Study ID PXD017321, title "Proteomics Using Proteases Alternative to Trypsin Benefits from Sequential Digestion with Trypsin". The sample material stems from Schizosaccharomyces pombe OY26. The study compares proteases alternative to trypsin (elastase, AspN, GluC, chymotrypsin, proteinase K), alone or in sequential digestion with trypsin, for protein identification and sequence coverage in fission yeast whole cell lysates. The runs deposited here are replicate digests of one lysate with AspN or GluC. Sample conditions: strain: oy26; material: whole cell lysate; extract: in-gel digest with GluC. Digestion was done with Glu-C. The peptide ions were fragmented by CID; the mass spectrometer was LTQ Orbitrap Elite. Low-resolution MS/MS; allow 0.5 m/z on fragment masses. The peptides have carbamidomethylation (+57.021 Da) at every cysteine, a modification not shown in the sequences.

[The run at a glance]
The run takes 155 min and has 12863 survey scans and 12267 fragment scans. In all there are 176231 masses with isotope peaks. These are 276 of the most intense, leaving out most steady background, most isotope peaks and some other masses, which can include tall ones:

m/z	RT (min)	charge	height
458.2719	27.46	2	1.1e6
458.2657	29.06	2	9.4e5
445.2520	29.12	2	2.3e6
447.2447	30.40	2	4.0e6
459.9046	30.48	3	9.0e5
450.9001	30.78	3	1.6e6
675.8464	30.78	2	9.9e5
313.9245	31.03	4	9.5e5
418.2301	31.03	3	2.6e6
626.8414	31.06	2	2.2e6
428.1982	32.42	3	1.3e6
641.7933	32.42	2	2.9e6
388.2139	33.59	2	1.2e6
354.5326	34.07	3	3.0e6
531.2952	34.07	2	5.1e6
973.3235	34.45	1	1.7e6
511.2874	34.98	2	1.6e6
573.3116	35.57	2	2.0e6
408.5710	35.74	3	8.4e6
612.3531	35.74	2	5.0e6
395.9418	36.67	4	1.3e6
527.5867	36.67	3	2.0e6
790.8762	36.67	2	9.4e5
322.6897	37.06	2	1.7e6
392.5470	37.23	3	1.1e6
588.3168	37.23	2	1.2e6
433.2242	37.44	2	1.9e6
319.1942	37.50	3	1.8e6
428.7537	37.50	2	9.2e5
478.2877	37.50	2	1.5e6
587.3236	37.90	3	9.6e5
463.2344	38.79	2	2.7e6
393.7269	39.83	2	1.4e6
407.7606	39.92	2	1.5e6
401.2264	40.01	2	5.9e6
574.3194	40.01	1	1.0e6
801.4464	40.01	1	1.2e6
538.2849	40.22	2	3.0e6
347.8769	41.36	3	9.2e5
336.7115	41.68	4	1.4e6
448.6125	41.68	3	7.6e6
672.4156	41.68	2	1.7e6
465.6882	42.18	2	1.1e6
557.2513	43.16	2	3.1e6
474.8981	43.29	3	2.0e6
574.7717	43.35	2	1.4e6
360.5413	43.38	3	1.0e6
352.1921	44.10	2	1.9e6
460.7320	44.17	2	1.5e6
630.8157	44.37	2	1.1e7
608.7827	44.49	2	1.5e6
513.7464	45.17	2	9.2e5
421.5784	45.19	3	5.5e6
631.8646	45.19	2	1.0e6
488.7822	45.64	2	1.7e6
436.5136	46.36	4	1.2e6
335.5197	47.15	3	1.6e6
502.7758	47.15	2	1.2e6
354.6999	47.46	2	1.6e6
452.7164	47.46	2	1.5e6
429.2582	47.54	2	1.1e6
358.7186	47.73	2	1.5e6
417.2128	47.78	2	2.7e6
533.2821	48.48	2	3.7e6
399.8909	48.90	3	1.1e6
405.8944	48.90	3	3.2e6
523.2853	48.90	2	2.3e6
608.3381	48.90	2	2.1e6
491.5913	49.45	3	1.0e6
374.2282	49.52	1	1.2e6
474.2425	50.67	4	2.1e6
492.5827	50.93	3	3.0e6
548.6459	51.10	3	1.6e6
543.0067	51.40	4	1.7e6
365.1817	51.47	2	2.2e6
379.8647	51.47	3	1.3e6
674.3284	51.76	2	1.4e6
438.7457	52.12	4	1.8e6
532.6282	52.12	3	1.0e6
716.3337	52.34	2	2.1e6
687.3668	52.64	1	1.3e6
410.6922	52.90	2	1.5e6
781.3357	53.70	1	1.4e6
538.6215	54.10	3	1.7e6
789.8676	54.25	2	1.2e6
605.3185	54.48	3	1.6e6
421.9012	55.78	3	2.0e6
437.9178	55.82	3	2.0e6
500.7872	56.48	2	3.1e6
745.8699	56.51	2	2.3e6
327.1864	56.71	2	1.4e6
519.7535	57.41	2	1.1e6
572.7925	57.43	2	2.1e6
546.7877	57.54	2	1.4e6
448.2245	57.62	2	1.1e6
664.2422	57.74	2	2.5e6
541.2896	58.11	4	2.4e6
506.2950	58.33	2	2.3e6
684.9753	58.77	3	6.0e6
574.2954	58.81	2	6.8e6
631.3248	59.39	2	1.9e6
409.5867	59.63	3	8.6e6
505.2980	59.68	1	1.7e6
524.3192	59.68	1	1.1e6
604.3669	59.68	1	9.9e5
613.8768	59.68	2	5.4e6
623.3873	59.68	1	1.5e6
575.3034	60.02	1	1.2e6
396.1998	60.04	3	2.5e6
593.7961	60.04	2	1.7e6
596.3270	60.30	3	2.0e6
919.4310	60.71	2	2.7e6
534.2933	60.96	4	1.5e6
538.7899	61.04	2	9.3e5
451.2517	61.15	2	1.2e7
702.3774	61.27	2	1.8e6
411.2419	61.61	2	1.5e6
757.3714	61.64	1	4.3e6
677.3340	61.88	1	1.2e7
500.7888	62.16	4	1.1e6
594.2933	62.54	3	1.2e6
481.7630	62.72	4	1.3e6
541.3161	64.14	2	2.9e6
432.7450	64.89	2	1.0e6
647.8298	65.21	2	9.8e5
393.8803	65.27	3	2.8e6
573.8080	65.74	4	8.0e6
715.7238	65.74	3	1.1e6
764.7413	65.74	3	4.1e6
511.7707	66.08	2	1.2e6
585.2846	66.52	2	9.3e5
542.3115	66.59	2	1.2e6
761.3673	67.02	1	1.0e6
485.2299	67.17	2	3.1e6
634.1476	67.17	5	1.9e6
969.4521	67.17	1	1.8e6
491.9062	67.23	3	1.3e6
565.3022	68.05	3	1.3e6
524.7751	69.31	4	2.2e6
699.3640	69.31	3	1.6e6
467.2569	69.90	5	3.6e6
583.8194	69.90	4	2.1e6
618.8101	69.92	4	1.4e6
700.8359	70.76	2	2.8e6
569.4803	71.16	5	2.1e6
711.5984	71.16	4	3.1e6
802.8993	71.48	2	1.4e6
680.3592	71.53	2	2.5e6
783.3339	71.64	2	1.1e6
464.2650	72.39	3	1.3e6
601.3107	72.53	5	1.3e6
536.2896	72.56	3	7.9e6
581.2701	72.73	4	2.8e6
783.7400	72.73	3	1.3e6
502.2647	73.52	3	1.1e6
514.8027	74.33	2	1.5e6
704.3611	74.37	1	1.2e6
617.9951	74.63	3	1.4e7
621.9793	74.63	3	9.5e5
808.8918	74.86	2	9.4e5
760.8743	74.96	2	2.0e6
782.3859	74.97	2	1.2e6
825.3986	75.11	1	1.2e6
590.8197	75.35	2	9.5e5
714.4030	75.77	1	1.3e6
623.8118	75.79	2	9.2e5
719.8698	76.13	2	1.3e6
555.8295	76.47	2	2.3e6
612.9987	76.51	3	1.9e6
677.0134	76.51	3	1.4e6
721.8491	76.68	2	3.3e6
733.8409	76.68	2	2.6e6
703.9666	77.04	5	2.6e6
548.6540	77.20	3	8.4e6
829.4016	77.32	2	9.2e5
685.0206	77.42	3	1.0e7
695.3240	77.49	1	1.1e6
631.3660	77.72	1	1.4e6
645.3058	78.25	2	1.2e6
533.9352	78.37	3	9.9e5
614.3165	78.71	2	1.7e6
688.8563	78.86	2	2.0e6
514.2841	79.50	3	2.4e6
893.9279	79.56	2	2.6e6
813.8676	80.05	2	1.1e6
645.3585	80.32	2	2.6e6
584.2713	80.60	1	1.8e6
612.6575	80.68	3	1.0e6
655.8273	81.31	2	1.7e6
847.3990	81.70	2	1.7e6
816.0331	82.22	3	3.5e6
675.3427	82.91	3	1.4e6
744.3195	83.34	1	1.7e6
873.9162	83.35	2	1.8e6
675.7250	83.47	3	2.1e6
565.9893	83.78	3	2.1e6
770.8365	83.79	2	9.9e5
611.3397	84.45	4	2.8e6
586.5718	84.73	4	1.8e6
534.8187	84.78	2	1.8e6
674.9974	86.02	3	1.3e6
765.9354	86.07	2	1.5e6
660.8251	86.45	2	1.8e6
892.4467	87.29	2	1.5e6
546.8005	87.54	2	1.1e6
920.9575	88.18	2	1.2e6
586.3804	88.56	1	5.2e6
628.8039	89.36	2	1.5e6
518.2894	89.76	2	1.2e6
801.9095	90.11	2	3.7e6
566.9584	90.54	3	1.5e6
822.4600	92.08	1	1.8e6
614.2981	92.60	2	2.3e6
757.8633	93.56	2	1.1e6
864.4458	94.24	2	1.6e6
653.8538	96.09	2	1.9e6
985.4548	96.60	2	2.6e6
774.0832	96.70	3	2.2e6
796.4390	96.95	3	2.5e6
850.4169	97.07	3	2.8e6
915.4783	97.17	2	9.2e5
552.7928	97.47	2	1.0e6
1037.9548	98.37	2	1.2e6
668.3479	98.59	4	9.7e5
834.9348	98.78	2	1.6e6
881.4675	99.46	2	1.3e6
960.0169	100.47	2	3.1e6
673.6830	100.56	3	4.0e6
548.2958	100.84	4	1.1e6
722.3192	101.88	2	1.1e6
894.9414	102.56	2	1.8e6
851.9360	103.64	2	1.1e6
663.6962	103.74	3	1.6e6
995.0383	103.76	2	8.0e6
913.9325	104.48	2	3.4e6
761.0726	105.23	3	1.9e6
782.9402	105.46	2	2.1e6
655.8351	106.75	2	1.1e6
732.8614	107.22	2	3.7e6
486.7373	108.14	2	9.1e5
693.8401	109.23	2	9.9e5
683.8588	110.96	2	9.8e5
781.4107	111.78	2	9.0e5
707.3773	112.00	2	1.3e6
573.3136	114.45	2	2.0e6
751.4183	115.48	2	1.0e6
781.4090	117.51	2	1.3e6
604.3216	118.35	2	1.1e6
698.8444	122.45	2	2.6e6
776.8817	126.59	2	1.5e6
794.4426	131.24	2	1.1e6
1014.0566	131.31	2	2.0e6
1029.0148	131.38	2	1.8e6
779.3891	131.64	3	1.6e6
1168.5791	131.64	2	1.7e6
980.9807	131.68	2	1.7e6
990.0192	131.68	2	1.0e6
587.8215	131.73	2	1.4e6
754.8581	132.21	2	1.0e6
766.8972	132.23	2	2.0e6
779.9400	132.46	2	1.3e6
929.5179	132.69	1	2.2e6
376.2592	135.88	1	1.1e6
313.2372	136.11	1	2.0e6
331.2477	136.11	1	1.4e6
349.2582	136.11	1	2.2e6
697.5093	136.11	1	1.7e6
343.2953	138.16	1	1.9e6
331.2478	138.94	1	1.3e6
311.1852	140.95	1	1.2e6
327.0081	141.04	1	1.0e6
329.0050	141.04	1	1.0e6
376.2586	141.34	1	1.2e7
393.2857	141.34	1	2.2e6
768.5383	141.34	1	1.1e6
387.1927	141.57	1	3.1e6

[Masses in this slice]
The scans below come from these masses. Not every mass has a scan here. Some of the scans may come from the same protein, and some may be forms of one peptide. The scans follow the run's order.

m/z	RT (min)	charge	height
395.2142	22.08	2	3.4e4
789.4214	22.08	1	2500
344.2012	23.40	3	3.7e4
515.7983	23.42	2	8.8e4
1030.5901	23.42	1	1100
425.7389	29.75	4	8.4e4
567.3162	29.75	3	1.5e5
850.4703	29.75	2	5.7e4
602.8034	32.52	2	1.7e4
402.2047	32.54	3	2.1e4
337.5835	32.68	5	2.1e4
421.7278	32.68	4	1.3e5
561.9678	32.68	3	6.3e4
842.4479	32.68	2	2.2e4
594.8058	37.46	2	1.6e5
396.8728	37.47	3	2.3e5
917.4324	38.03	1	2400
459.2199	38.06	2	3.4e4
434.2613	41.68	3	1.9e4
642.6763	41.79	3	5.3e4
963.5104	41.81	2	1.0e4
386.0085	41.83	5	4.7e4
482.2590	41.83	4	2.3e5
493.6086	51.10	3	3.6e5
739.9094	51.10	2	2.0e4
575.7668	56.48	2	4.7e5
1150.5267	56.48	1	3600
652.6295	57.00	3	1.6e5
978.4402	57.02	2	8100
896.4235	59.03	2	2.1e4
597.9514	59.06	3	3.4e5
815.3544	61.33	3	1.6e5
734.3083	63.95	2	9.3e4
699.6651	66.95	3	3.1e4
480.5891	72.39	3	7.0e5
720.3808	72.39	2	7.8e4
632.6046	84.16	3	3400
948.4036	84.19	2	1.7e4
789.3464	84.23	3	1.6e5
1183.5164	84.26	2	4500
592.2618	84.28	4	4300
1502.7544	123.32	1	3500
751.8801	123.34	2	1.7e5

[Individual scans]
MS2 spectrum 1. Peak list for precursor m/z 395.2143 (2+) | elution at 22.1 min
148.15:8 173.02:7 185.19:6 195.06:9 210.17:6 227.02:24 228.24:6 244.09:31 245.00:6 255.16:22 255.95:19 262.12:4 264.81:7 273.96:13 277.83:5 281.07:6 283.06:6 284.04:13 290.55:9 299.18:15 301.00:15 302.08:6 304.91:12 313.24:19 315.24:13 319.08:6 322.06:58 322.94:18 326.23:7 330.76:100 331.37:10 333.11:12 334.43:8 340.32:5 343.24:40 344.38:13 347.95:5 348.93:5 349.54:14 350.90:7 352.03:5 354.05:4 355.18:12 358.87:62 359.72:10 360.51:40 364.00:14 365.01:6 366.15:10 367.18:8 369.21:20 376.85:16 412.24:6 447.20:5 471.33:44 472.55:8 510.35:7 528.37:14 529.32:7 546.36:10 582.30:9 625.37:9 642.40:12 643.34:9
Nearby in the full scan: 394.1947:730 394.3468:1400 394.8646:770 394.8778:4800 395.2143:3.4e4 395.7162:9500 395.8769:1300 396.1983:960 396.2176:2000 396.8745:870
Hits:
  SRVKGNE: 99%
Protein: Heat shock protein sti1 homolog (sti1, Q9USI5)
Explained peaks: y1 148.15, b2-NH3 227.02, b2 244.09, y2 262.12, y5^2+ 273.96, a3 315.24, y3 319.08, b6^2+ 322.06, b3-NH3 326.23, b3 343.24, y4 447.20, b4 471.33, b5-H2O 510.35, b5 528.37, y5 546.36, b6-NH3 625.37, b6 642.40

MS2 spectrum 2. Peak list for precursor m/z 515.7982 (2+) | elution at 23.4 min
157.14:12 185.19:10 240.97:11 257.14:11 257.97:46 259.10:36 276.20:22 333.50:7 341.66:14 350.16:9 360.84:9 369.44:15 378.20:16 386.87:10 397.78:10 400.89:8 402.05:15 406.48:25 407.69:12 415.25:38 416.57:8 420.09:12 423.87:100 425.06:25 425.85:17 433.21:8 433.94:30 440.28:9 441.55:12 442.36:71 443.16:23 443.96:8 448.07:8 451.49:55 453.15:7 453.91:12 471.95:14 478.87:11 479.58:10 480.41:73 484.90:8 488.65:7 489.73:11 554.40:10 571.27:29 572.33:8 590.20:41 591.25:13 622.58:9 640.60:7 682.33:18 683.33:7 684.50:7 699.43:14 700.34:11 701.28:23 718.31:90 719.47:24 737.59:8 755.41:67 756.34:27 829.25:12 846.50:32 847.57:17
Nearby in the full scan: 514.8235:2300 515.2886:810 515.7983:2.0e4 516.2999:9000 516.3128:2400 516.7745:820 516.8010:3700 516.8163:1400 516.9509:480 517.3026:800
Hits:
  ALKKKADQE: 99%
Protein: Heat shock protein sti1 homolog (sti1, Q9USI5)
Explained peaks: a2 157.14, b2 185.19, y7^2+ 423.87, b8^2+ 442.36, y8^2+ 480.41, y5 590.20, y5 isotope 591.25, b6 640.60, y6-NH3 701.28, y6 718.31, y6 isotope 719.47, b7 755.41, b7 isotope 756.34, y7 846.50, y7 isotope 847.57

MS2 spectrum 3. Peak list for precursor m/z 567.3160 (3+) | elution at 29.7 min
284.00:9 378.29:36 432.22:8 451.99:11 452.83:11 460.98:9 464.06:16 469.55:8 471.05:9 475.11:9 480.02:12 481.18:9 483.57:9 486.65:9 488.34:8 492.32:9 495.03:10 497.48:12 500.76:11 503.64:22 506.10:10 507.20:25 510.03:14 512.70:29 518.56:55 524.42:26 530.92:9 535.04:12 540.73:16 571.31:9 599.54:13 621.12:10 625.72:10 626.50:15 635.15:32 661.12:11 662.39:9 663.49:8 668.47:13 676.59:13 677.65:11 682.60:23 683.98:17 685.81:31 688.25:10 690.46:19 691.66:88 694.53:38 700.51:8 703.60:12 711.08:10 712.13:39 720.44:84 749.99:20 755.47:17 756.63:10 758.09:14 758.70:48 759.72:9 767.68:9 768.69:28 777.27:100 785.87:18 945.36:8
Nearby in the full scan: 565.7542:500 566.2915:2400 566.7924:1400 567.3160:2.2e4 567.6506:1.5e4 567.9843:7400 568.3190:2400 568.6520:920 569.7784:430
Compared with scan 2, the neutral mass is about 669.34 Da heavier. The peaks in common include that scan's b7. Shifted by that mass, divided by the ion's charge: scan 2's b8^2+ to 777.27 (b14^2+ here), y7^2+ to 758.70 (y13^2+ here).
Hits:
  ALKKKADQEKQIGNE: 99%
Protein: Heat shock protein sti1 homolog (sti1, Q9USI5)
Explained peaks: b7^2+ 378.29, y4 432.22, b14^3+ 518.56, y9^2+ 530.92, b11^2+ 635.15, y6 688.25, b12^2+ 691.66, y12^2+ 694.53, b7 755.47, b7 isotope 756.63, y13^2+ 758.70, b14^2+ 777.27, y8 945.36

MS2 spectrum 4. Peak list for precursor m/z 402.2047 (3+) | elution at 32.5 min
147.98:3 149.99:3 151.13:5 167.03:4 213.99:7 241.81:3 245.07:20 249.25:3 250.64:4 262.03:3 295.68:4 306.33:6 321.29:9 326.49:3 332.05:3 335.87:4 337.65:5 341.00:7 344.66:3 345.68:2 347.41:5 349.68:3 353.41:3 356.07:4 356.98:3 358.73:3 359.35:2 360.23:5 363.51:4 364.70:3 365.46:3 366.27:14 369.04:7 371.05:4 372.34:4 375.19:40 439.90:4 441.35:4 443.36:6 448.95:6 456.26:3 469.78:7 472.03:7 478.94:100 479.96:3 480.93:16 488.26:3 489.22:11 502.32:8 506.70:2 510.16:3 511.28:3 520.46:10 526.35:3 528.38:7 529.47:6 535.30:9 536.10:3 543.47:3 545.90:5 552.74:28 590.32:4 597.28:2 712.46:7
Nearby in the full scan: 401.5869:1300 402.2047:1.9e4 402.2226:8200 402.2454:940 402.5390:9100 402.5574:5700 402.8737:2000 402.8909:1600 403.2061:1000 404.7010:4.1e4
Hits:
  TM[+15.9949]ARIQKDPE: 99%
Protein: Heat shock protein sti1 homolog (sti1, Q9USI5)
Explained peaks: y1 147.98, y2 245.07, b8^3+ 321.29, y3 360.23, y8^2+ 478.94, b8^2+ 480.93, y4 488.26, b9-H2O^2+ 520.46, y9^2+ 552.74

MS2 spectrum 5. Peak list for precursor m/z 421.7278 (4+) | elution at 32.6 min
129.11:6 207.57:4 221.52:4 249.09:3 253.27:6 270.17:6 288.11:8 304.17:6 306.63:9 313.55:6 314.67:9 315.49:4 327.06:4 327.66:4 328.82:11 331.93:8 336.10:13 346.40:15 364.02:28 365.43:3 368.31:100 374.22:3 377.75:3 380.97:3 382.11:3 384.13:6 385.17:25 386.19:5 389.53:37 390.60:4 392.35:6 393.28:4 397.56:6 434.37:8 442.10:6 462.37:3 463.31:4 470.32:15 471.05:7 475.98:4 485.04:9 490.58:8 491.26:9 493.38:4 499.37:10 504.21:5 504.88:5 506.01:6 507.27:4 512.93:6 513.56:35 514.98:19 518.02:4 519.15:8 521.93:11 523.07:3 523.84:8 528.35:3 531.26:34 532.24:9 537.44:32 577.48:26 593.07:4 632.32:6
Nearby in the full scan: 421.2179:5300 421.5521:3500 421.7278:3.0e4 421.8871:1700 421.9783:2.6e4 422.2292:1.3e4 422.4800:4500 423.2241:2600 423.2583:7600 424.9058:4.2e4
Hits:
  VDRREPNTGKNLRE: 99%
Protein: Heat shock protein sti1 homolog (sti1, Q9USI5)
Explained peaks: y2 304.17, b5^2+ 328.82, b7^2+ 434.37, b8^2+ 485.04, a4 499.37, b9^2+ 513.56, y9^2+ 514.98, y4 531.26, y4 isotope 532.24, b10^2+ 577.48

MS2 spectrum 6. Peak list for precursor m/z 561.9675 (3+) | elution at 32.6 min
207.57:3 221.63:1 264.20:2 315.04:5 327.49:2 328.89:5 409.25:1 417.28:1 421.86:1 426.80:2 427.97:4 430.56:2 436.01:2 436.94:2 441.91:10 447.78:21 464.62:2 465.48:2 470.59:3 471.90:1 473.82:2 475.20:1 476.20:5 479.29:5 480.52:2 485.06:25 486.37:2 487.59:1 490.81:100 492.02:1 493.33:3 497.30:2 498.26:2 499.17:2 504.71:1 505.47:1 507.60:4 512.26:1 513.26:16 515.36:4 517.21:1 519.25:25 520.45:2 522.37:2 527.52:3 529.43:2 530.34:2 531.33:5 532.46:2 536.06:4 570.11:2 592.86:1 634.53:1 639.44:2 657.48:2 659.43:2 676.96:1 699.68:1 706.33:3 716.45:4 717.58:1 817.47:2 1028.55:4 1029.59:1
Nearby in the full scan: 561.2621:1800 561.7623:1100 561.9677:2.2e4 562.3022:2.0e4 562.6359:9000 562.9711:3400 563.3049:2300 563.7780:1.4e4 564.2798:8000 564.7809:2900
The same neutral mass as scan 5, in a different charge state and at about the same time. Recurring here: scan 5's b5^2+, b8^2+ and y4.
Hits:
  VDRREPNTGKNLRE: 99%
Protein: Heat shock protein sti1 homolog (sti1, Q9USI5)
Explained peaks: b4^2+ 264.20, b5^2+ 328.89, b8^2+ 485.06, y12^3+ 490.81, b4 527.52, y4 531.33, y4 isotope 532.46, y6 716.45, y6 isotope 717.58, y9 1028.55, y9 isotope 1029.59

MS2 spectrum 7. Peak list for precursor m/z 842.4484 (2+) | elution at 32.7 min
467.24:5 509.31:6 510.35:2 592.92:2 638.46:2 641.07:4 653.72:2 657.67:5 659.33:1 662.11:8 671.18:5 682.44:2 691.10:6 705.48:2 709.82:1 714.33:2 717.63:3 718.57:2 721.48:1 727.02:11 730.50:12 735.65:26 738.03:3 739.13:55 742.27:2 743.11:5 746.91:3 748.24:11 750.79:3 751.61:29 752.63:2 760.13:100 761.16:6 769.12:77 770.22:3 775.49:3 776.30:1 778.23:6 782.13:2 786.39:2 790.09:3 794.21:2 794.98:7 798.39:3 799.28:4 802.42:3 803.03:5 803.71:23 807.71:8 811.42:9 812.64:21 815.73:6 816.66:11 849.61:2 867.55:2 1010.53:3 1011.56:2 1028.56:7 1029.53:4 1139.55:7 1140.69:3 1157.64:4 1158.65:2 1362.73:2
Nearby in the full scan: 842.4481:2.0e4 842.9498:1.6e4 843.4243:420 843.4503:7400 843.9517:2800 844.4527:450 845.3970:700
Hits:
  VDRREPNTGKNLRE: 99%
Protein: Heat shock protein sti1 homolog (sti1, Q9USI5)
Explained peaks: b4-H2O 509.31, y12^2+ 735.65, b13-H2O^2+ 760.13, b13^2+ 769.12, y9-H2O 1010.53, y9 1028.56, y9 isotope 1029.53, y10-H2O 1139.55, y10 1157.64, y10 isotope 1158.65

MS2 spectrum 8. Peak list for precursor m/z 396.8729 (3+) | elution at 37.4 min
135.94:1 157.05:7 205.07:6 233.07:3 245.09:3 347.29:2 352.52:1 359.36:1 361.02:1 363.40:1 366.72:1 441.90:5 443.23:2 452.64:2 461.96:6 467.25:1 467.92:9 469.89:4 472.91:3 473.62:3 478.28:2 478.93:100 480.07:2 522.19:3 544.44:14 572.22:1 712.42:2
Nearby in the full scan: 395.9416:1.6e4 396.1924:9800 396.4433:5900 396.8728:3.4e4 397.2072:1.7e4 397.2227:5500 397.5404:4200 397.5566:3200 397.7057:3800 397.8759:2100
Relative to scan 4, the neutral mass is about 16.00 Da lighter. The peaks in common include scan 4's y2 and y8^2+. Shifted by that mass, divided by the ion's charge: scan 4's b8^2+ to 472.91, y9^2+ to 544.44.
Hits:
  TMARIQKDPE: 90%
Protein: Heat shock protein sti1 homolog (sti1, Q9USI5)
Explained peaks: a2 205.07, b2 233.07, y2 245.09, y8-H2O^2+ 469.89, b8^2+ 472.91, y8^2+ 478.93, y9^2+ 544.44, y6-NH3 712.42

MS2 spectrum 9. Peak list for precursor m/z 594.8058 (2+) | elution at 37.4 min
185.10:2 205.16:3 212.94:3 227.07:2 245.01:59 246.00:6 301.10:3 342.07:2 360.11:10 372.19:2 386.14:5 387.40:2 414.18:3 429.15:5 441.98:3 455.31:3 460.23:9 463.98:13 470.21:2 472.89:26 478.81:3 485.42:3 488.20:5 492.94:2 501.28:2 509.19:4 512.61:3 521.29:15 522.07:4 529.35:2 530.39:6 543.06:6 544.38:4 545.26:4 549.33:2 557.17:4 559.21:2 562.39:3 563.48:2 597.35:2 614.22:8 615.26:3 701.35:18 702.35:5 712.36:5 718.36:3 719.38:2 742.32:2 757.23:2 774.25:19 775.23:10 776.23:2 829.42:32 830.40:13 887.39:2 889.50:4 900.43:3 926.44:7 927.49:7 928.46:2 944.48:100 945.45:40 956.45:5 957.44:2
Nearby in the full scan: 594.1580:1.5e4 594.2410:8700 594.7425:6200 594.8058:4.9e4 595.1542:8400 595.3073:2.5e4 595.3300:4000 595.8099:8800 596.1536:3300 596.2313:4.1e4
Relative to scan 4, the neutral mass is about 16.00 Da lighter. Shared peaks include scan 4's y2, y3 and y4. Shifted by that mass, divided by the ion's charge: scan 4's b8^2+ to 472.89.
Hits:
  TMARIQKDPE: 99%
Protein: Heat shock protein sti1 homolog (sti1, Q9USI5)
Explained peaks: a2 205.16, y2-H2O 227.07, y2 245.01, y3-H2O 342.07, y3 360.11, b4 460.23, y4-H2O 470.21, b8^2+ 472.89, y4 488.20, b9^2+ 521.29, b6 701.35, b6 isotope 702.35, y6-NH3 712.36, b7 829.42, b7 isotope 830.40, b8-H2O 926.44, b8 944.48, b8 isotope 945.45, y8 956.45, y8 isotope 957.44

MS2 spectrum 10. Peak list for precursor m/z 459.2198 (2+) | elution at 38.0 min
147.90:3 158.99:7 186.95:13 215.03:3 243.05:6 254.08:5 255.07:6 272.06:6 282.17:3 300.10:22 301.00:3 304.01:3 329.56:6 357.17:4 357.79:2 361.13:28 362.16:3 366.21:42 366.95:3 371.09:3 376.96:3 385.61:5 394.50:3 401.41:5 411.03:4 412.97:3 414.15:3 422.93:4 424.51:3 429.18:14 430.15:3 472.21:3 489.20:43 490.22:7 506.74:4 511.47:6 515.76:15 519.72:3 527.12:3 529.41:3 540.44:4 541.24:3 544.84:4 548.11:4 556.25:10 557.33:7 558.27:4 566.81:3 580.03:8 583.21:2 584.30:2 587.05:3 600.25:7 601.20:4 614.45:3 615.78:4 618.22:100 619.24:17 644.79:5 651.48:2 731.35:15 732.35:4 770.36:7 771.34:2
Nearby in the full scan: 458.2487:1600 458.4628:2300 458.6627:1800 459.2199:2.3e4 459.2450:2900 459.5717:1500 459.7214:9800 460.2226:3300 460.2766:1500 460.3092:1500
Hits:
  DAIEQGRE: 99%
Protein: Heat shock protein sti1 homolog (sti1, Q9USI5)
Explained peaks: a2 158.99, b2 186.95, a3 272.06, b3-H2O 282.17, b3 300.10, y3 361.13, y3 isotope 362.16, y6^2+ 366.21, b4 429.18, b4 isotope 430.15, y4-NH3 472.21, y4 489.20, y4 isotope 490.22, y5-H2O 600.25, y5 618.22, y5 isotope 619.24, y6 731.35, y6 isotope 732.35, b7 770.36, b7 isotope 771.34

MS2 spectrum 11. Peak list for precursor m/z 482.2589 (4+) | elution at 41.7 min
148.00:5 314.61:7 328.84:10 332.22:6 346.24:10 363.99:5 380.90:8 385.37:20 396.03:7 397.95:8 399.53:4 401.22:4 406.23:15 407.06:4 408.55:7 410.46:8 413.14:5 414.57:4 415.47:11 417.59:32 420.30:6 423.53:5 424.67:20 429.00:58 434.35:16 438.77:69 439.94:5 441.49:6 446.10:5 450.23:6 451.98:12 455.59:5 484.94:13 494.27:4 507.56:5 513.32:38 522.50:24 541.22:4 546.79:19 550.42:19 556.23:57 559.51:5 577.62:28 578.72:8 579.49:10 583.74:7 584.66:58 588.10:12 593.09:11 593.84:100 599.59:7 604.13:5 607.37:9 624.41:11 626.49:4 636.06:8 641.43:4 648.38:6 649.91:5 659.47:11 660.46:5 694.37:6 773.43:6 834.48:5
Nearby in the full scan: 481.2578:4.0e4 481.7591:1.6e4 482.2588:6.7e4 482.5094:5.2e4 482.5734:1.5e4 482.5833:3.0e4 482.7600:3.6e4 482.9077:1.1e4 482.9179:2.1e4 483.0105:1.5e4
Compared with scan 5, this peptide measures about 242.12 Da heavier. Recurring here: that scan's b5^2+, b7^2+, b8^2+, b9^2+ and b10^2+. Moved by the same mass, divided by the ion's charge: that scan's y4 to 773.43 (y6 here), y9^2+ to 636.06 (y11^2+ here).
Hits:
  VDRREPNTGKNLREIE: 95%
Protein: Heat shock protein sti1 homolog (sti1, Q9USI5)
Explained peaks: y1 148.00, b5^2+ 328.84, b10^3+ 385.37, b7^2+ 434.35, b8^2+ 484.94, b9^2+ 513.32, b14^3+ 556.23, b10^2+ 577.62, b15^3+ 593.84, y11^2+ 636.06, y5-H2O 641.43, y5 659.47, y5 isotope 660.46, y6 773.43

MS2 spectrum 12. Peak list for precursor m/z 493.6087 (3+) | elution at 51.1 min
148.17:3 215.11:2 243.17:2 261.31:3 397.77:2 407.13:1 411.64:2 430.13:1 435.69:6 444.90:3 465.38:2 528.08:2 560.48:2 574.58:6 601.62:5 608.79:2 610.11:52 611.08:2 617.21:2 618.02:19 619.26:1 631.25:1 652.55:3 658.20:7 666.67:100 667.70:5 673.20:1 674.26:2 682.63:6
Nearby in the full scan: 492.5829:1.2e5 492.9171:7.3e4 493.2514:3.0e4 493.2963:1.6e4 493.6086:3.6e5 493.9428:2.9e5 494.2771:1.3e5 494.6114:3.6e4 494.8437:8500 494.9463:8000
Hits:
  NYKKRNFPVAIE: 99%
Protein: Heat shock protein sti1 homolog (sti1, Q9USI5)
Explained peaks: y1 148.17, y2 261.31, b9^2+ 574.58, b10^2+ 610.11, b11^2+ 666.67

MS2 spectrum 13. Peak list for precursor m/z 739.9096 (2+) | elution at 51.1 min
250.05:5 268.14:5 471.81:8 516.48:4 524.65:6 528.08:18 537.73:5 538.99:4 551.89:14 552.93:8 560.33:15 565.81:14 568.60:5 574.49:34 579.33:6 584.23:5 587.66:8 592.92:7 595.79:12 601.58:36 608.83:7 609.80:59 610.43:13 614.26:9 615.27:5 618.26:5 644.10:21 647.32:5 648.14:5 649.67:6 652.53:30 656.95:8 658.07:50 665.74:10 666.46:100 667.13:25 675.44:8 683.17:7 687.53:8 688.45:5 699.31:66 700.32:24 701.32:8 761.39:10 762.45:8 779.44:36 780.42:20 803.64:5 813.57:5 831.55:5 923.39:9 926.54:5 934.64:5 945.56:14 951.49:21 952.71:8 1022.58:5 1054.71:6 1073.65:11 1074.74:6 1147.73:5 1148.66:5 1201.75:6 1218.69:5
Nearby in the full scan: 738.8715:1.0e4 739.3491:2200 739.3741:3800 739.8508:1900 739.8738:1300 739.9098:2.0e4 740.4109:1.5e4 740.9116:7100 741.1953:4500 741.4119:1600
The same neutral mass as scan 12, in a different charge state and at about the same time. Shared peaks include that scan's b9^2+, b10^2+ and b11^2+.
Hits:
  NYKKRNFPVAIE: 99%
Protein: Heat shock protein sti1 homolog (sti1, Q9USI5)
Explained peaks: a2 250.05, y5 528.08, b9^2+ 574.49, y10^2+ 601.58, b10^2+ 609.80, b11^2+ 666.46, y6 675.44, b7-NH3 934.64, y8 945.56, b7 951.49, y9 1073.65, y9 isotope 1074.74, b9 1147.73, b10 1218.69

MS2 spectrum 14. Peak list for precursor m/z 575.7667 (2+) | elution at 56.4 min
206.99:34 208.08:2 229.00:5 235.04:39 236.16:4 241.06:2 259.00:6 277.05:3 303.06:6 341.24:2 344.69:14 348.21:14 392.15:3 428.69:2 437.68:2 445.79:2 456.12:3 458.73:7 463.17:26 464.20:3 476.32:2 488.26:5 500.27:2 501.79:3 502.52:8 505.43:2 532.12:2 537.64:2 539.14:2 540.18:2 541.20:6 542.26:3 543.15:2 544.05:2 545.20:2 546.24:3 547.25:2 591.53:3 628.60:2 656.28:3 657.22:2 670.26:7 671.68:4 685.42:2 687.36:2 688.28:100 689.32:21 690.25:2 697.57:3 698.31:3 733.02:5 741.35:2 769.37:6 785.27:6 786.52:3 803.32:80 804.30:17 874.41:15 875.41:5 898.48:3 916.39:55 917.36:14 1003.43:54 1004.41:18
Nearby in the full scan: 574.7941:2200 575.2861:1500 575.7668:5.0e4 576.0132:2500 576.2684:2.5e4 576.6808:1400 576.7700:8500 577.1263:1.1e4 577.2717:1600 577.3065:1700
Hits:
  AYIDPDKAEE: 99%
Protein: Heat shock protein sti1 homolog (sti1, Q9USI5)
Explained peaks: a2 206.99, b2 235.04, y2-H2O 259.00, y2 277.05, y6^2+ 344.69, b3 or y3 348.21, y8^2+ 458.73, b4 463.17, b4 isotope 464.20, y4 476.32, y9^2+ 540.18, y6-H2O 670.26, y6 688.28, y6 isotope 689.32, y7 803.32, y7 isotope 804.30, b8 874.41, b8 isotope 875.41, y8-H2O 898.48, y8 916.39, y8 isotope 917.36, b9 1003.43, b9 isotope 1004.41

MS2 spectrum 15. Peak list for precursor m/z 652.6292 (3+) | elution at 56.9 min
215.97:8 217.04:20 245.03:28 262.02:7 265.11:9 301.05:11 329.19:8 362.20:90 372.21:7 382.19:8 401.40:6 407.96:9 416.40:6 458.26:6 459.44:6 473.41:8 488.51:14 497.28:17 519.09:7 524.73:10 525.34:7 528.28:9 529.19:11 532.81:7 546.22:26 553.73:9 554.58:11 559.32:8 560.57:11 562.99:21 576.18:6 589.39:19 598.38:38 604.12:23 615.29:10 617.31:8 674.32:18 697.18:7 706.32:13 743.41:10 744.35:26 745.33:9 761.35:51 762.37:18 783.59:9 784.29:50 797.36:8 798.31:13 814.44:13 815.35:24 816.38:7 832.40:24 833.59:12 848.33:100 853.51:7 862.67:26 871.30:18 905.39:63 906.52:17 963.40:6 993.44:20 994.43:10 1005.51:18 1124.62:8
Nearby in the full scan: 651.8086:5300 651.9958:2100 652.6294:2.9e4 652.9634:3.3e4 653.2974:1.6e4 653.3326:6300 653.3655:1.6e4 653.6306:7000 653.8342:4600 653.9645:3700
Hits:
  SQLSKCMSAMASQRQNE: 99%
Protein: Heat shock protein sti1 homolog (sti1, Q9USI5)
Explained peaks: b2 215.97, y2-NH3 245.03, y2 262.02, b3 329.19, b9^2+ 497.28, y4-H2O 528.28, y4-NH3 529.19, y4 546.22, b10-H2O^2+ 553.73, b10^2+ 562.99, b11-H2O^2+ 589.39, b11^2+ 598.38, y5 674.32, y6-NH3 744.35, y6-NH3 isotope 745.33, y6 761.35, y6 isotope 762.37, b14^2+ 784.29, y14^2+ or y7-H2O 814.44, y7-NH3 815.35, y7-NH3 isotope 816.38, y7 832.40, y7 isotope 833.59, b15^2+ 848.33, y15^2+ 871.30, b16^2+ 905.39, y8 963.40, b9 993.44, b9 isotope 994.43, b10 1124.62

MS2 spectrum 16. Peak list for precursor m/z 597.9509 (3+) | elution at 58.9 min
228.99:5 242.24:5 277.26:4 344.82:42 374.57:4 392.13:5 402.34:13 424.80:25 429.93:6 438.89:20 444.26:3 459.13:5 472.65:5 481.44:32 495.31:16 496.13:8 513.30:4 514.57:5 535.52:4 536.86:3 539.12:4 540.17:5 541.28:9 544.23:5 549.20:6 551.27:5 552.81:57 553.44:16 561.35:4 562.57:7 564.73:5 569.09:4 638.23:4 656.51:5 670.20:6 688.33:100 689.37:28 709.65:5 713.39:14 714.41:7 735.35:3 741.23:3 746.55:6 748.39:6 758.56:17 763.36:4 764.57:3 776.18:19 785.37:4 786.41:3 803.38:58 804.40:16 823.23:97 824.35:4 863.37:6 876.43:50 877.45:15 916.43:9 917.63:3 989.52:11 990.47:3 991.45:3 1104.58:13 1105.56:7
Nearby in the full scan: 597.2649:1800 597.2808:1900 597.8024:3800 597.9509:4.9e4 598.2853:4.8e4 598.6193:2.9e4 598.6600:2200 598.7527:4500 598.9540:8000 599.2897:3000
Relative to scan 14, this peptide measures about 641.31 Da heavier. The peaks in common include scan 14's y2, y6, y6^2+, y7, y8 and y9^2+. Shifted by that mass: that scan's b2 to 876.43 (b7 here), b4 to 1104.58 (b9 here).
Hits:
  LQDREAYIDPDKAEE: 99%
Protein: Heat shock protein sti1 homolog (sti1, Q9USI5)
Explained peaks: b2 242.24, y2 277.26, y6^2+ 344.82, y7^2+ 402.34, b7^2+ 438.89, b8^2+ or b4-H2O 495.31, b4 513.30, y9^2+ 540.17, b9^2+ 552.81, y6 688.33, y6 isotope 689.37, b6 713.39, b6 isotope 714.41, b13^2+ 758.56, y13^2+ 776.18, y7-H2O 785.37, y7 803.38, y7 isotope 804.40, b14^2+ 823.23, b7 876.43, b7 isotope 877.45, y8 916.43, b8 989.52, b8 isotope 990.47, b9 1104.58, b9 isotope 1105.56

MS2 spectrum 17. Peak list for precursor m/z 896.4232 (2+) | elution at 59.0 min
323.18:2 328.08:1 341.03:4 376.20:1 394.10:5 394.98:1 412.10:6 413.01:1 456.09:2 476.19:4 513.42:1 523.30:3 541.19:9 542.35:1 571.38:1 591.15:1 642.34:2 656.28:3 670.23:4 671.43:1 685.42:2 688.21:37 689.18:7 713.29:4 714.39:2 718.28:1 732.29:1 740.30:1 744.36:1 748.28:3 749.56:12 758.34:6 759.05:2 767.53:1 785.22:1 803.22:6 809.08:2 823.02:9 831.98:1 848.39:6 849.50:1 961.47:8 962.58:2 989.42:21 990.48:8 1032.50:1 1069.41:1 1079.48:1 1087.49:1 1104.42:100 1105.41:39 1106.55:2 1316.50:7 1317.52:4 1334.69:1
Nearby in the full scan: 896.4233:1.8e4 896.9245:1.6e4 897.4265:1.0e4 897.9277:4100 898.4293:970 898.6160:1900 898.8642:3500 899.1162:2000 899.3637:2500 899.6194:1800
The same neutral mass as scan 16, at another charge and at about the same time. Recurring here: scan 16's b6, b8, b9, b13^2+, b14^2+, y6 and y7.
Hits:
  LQDREAYIDPDKAEE: 99%
Protein: Heat shock protein sti1 homolog (sti1, Q9USI5)
Explained peaks: y4 476.19, y5 591.15, y6-H2O 670.23, y6 688.21, y6 isotope 689.18, b6 713.29, b6 isotope 714.39, b13-H2O^2+ 749.56, b13^2+ 758.34, y7 803.22, b14^2+ 823.02, a7 848.39, a8 961.47, b8 989.42, b8 isotope 990.48, b9 1104.42, b9 isotope 1105.41, b11 1316.50, b11 isotope 1317.52

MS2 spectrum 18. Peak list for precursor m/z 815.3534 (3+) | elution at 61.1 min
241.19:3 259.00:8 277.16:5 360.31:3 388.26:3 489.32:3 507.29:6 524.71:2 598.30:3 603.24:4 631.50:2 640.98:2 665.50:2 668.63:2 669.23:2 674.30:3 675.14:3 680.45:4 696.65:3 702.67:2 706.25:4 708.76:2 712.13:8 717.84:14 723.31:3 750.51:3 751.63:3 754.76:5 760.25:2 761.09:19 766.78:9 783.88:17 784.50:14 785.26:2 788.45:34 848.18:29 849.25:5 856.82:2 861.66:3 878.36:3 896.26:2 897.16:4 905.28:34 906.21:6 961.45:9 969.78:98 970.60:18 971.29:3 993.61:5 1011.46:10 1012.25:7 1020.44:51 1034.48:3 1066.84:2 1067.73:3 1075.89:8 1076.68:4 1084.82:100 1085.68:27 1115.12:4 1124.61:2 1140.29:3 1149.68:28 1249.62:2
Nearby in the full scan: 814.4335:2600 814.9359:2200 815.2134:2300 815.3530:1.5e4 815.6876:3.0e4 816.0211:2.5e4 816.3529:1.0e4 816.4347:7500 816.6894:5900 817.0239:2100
Against scan 15, the neutral mass is about 488.17 Da heavier. Shared peaks include scan 15's b9, b10, b14^2+, b15^2+ and b16^2+. Moved by the same mass, divided by the ion's charge: scan 15's y2 to 750.51 (y6 here), y4 to 1034.48 (y8 here), y6 to 1249.62 (y10 here), y15^2+ to 1115.12 (y19^2+ here).
Hits:
  SQLSKCMSAMASQRQNETEEE: 99%
Protein: Heat shock protein sti1 homolog (sti1, Q9USI5)
Explained peaks: y2 277.16, y4-H2O 489.32, y4 507.29, y6 750.51, b20^3+ 766.78, b14^2+ 783.88, b15^2+ 848.18, y7 878.36, b16^2+ 905.28, b17^2+ 969.78, b9 993.61, b18^2+ 1020.44, y8 1034.48, b19^2+ 1084.82, y19^2+ 1115.12, b10 1124.61, y10 1249.62

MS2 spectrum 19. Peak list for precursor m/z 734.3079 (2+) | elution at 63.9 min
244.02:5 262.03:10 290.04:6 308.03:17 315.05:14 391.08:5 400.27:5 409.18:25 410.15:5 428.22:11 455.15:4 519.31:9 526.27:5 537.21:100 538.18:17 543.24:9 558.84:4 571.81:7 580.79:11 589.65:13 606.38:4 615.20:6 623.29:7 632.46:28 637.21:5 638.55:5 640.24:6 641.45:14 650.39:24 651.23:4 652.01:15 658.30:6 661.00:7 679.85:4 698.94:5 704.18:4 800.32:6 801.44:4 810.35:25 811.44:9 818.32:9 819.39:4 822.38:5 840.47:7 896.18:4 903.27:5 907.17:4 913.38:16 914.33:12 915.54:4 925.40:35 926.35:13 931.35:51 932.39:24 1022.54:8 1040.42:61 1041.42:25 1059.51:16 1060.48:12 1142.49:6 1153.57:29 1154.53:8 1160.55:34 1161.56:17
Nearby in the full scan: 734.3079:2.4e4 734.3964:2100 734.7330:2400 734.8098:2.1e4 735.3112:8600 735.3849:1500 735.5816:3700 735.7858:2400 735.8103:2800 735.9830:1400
Hits:
  ADQLDDCIKTCE: 99%
Protein: Heat shock protein sti1 homolog (sti1, Q9USI5)
Explained peaks: y2-H2O 290.04, y2 308.03, b3 315.05, y3-H2O 391.08, a4 400.27, y3 409.18, b4 428.22, y4-H2O 519.31, b5-NH3 526.27, y4 537.21, y4 isotope 538.18, b5 543.24, b10^2+ 580.79, y10-H2O^2+ or y5-H2O 632.46, b6-H2O 640.24, y10^2+ 641.45, y5 650.39, y5 isotope 651.23, b6 658.30, y11^2+ 698.94, b7-H2O 800.32, b7-H2O isotope 801.44, y6 810.35, y6 isotope 811.44, b7 818.32, b7 isotope 819.39, b8-H2O 913.38, y7 925.40, y7 isotope 926.35, b8 931.35, b8 isotope 932.39, y8-H2O 1022.54, y8 1040.42, y8 isotope 1041.42, b9 1059.51, b9 isotope 1060.48, b10-H2O 1142.49, y9 1153.57, y9 isotope 1154.53, b10 1160.55, b10 isotope 1161.56

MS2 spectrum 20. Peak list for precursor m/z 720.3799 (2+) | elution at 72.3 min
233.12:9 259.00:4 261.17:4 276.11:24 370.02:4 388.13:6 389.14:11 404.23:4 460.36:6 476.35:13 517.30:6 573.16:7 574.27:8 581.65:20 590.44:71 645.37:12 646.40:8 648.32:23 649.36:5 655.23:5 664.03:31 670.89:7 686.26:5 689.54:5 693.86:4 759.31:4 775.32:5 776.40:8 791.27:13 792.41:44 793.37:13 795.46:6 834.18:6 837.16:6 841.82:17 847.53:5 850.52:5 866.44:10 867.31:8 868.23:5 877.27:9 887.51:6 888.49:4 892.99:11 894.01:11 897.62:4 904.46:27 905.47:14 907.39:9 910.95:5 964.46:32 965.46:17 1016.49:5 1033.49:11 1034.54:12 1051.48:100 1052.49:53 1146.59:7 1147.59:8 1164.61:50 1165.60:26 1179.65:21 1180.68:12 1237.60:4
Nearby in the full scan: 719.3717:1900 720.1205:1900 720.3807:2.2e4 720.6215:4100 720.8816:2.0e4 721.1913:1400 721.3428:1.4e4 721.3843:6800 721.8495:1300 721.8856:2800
Hits:
  LFKSGDFANAIKE: 99%
Protein: Heat shock protein sti1 homolog (sti1, Q9USI5)
Explained peaks: a2 233.12, b2 261.17, y2 276.11, y3 or b3 389.14, y4 460.36, b4 476.35, y5 574.27, y11^2+ 590.44, y6 645.37, b6 648.32, b6 isotope 649.36, y12^2+ 664.03, y7-NH3 775.32, y7 792.41, y7 isotope 793.37, b7 795.46, b8 866.44, y8 907.39, y9 964.46, y9 isotope 965.46, b10-H2O or y10-H2O 1033.49, b10-NH3 or y10-NH3 1034.54, y10 1051.48, y10 isotope 1052.49, b11-H2O 1146.59, b11-NH3 1147.59, b11 1164.61, b11 isotope 1165.60, y11 1179.65, y11 isotope 1180.68

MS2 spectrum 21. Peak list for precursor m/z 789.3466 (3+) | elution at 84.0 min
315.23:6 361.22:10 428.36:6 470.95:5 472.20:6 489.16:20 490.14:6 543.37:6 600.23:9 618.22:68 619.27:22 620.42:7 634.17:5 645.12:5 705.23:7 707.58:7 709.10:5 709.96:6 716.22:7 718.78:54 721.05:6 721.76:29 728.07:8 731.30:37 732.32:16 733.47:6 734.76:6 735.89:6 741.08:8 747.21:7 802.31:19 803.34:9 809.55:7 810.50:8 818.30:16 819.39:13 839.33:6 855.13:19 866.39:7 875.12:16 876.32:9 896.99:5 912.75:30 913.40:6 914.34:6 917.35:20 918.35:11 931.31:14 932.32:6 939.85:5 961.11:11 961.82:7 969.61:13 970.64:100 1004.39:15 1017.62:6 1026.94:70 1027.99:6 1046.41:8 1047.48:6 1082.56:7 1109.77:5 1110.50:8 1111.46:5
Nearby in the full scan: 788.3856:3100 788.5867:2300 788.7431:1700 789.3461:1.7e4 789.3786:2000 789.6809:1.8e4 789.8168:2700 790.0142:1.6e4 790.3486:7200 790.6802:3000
Relative to scan 10, the neutral mass is about 1448.59 Da heavier. Shared peaks include scan 10's y3, y4, y5 and y6.
Hits:
  ADQLDDCIKTCEDAIEQGRE: 99%
Protein: Heat shock protein sti1 homolog (sti1, Q9USI5)
Explained peaks: y3 361.22, y4-NH3 472.20, y4 489.16, y4 isotope 490.14, y5-H2O 600.23, y5 618.22, y5 isotope 619.27, y12^2+ 718.78, y6 731.30, y6 isotope 732.32, y7 802.31, y7 isotope 803.34, b7 or b14^2+ 818.30, y14^2+ 855.13, b15^2+ 875.12, y15^2+ 912.75, b8-H2O 913.40, b8-NH3 914.34, y8 917.35, y8 isotope 918.35, b8 931.31, b8 isotope 932.32, y17^2+ 1026.94, y9 1046.41, y9 isotope 1047.48

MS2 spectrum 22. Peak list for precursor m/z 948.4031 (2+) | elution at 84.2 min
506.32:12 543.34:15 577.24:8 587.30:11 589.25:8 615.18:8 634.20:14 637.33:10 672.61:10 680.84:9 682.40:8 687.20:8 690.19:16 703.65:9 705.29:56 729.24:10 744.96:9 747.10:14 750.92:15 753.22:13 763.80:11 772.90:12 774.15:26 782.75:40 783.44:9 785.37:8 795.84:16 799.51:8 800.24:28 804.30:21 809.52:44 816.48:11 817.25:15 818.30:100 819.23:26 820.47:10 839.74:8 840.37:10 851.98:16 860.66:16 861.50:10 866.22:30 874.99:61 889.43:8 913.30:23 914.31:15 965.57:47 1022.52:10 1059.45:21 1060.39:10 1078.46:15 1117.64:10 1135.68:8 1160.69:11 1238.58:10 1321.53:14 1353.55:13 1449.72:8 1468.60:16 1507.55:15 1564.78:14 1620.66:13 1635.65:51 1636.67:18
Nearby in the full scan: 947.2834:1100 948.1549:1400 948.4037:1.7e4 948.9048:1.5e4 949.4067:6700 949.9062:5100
Compared with scan 19, this peptide measures about 428.19 Da heavier. Recurring here: scan 19's b5, b7 and b9. Moved by the same mass: that scan's y4 to 965.57 (y8 here), y5 to 1078.46 (y9 here), y6 to 1238.58 (y10 here), y7 to 1353.55 (y11 here), y8 to 1468.60 (y12 here).
Hits:
  ADQLDDCIKTCEDAIE: 99%
Protein: Heat shock protein sti1 homolog (sti1, Q9USI5)
Explained peaks: b5 543.34, b13^2+ 782.75, b7-H2O 800.24, b14-H2O^2+ 809.52, b7 818.30, b7 isotope 819.23, b15^2+ 874.99, b8-H2O or y15^2+ 913.30, y8 965.57, b9 1059.45, b9 isotope 1060.39, y9 1078.46, y10 1238.58, y11 1353.55, b12 1449.72, y12 1468.60, b14 1635.65, b14 isotope 1636.67

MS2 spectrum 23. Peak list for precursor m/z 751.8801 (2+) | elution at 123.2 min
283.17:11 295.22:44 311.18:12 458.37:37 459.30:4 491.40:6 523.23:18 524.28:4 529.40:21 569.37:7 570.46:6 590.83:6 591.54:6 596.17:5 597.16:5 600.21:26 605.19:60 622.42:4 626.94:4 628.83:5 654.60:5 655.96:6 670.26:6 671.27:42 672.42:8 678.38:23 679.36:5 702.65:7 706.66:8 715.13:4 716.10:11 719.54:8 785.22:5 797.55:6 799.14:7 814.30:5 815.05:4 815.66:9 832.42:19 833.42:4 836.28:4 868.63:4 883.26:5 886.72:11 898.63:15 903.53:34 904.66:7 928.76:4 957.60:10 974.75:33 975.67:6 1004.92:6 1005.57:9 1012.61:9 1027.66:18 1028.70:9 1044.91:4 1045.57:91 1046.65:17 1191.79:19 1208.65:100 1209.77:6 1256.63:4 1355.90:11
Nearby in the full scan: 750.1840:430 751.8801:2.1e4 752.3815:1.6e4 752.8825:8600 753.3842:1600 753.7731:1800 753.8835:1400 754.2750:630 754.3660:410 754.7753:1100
Hits:
  ITYLNNLAAAYFE: 99%
Protein: Heat shock protein sti1 homolog (sti1, Q9USI5)
Explained peaks: y2 295.22, y3 458.37, y3 isotope 459.30, b4 491.40, y4 529.40, y5 600.21, b5 605.19, y6 671.27, y6 isotope 672.42, b6 719.54, b7-NH3 815.66, b7 832.42, b7 isotope 833.42, y8 898.63, b8 903.53, b8 isotope 904.66, b9-NH3 957.60, b9 974.75, b9 isotope 975.67, y9 1012.61, b10-H2O 1027.66, b10-H2O isotope 1028.70, b10 1045.57, b10 isotope 1046.65, b11-NH3 1191.79, b11 1208.65, b11 isotope 1209.77, b12 1355.90

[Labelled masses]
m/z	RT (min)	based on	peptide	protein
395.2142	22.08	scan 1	SRVKGNE	sti1
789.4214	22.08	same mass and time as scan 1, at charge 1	SRVKGNE	sti1
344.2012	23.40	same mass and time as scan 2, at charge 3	ALKKKADQE	sti1
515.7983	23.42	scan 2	ALKKKADQE	sti1
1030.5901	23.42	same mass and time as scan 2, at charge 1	ALKKKADQE	sti1
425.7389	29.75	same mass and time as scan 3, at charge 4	ALKKKADQEKQIGNE	sti1
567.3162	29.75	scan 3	ALKKKADQEKQIGNE	sti1
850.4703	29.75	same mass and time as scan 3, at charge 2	ALKKKADQEKQIGNE	sti1
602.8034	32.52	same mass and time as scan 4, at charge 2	TM[+15.9949]ARIQKDPE	sti1
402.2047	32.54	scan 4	TM[+15.9949]ARIQKDPE	sti1
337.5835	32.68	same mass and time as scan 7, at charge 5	VDRREPNTGKNLRE	sti1
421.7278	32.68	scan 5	VDRREPNTGKNLRE	sti1
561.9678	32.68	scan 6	VDRREPNTGKNLRE	sti1
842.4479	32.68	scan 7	VDRREPNTGKNLRE	sti1
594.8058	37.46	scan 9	TMARIQKDPE	sti1
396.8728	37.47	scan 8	TMARIQKDPE	sti1
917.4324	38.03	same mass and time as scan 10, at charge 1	DAIEQGRE	sti1
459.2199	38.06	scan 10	DAIEQGRE	sti1
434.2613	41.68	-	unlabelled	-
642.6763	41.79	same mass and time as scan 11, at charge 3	VDRREPNTGKNLREIE	sti1
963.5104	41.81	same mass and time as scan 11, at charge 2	VDRREPNTGKNLREIE	sti1
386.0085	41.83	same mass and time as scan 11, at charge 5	VDRREPNTGKNLREIE	sti1
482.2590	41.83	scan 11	VDRREPNTGKNLREIE	sti1
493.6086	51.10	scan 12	NYKKRNFPVAIE	sti1
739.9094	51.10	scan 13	NYKKRNFPVAIE	sti1
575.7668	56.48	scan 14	AYIDPDKAEE	sti1
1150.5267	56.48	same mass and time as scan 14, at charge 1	AYIDPDKAEE	sti1
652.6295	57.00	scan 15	SQLSKCMSAMASQRQNE	sti1
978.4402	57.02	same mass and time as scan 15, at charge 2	SQLSKCMSAMASQRQNE	sti1
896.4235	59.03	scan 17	LQDREAYIDPDKAEE	sti1
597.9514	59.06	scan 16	LQDREAYIDPDKAEE	sti1
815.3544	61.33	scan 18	SQLSKCMSAMASQRQNETEEE	sti1
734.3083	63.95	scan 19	ADQLDDCIKTCE	sti1
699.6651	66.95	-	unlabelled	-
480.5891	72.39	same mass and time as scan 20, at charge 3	LFKSGDFANAIKE	sti1
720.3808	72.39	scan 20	LFKSGDFANAIKE	sti1
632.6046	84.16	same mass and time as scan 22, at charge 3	ADQLDDCIKTCEDAIE	sti1
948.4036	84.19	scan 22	ADQLDDCIKTCEDAIE	sti1
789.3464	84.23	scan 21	ADQLDDCIKTCEDAIEQGRE	sti1
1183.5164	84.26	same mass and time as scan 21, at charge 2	ADQLDDCIKTCEDAIEQGRE	sti1
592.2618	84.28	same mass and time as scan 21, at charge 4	ADQLDDCIKTCEDAIEQGRE	sti1
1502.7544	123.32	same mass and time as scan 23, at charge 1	ITYLNNLAAAYFE	sti1
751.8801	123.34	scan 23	ITYLNNLAAAYFE	sti1

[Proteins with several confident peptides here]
- Scans 1, 2, 3, 4, 5, 6, 7, 8, 9, 10, 11, 12, 13, 14, 15, 16, 17, 18, 19, 20, 21, 22 and 23: 17 peptides of Heat shock protein sti1 homolog (sti1, Q9USI5). These scans cover residues 260-286, 298-330, 387-421 and 496-542 of its 591 residues.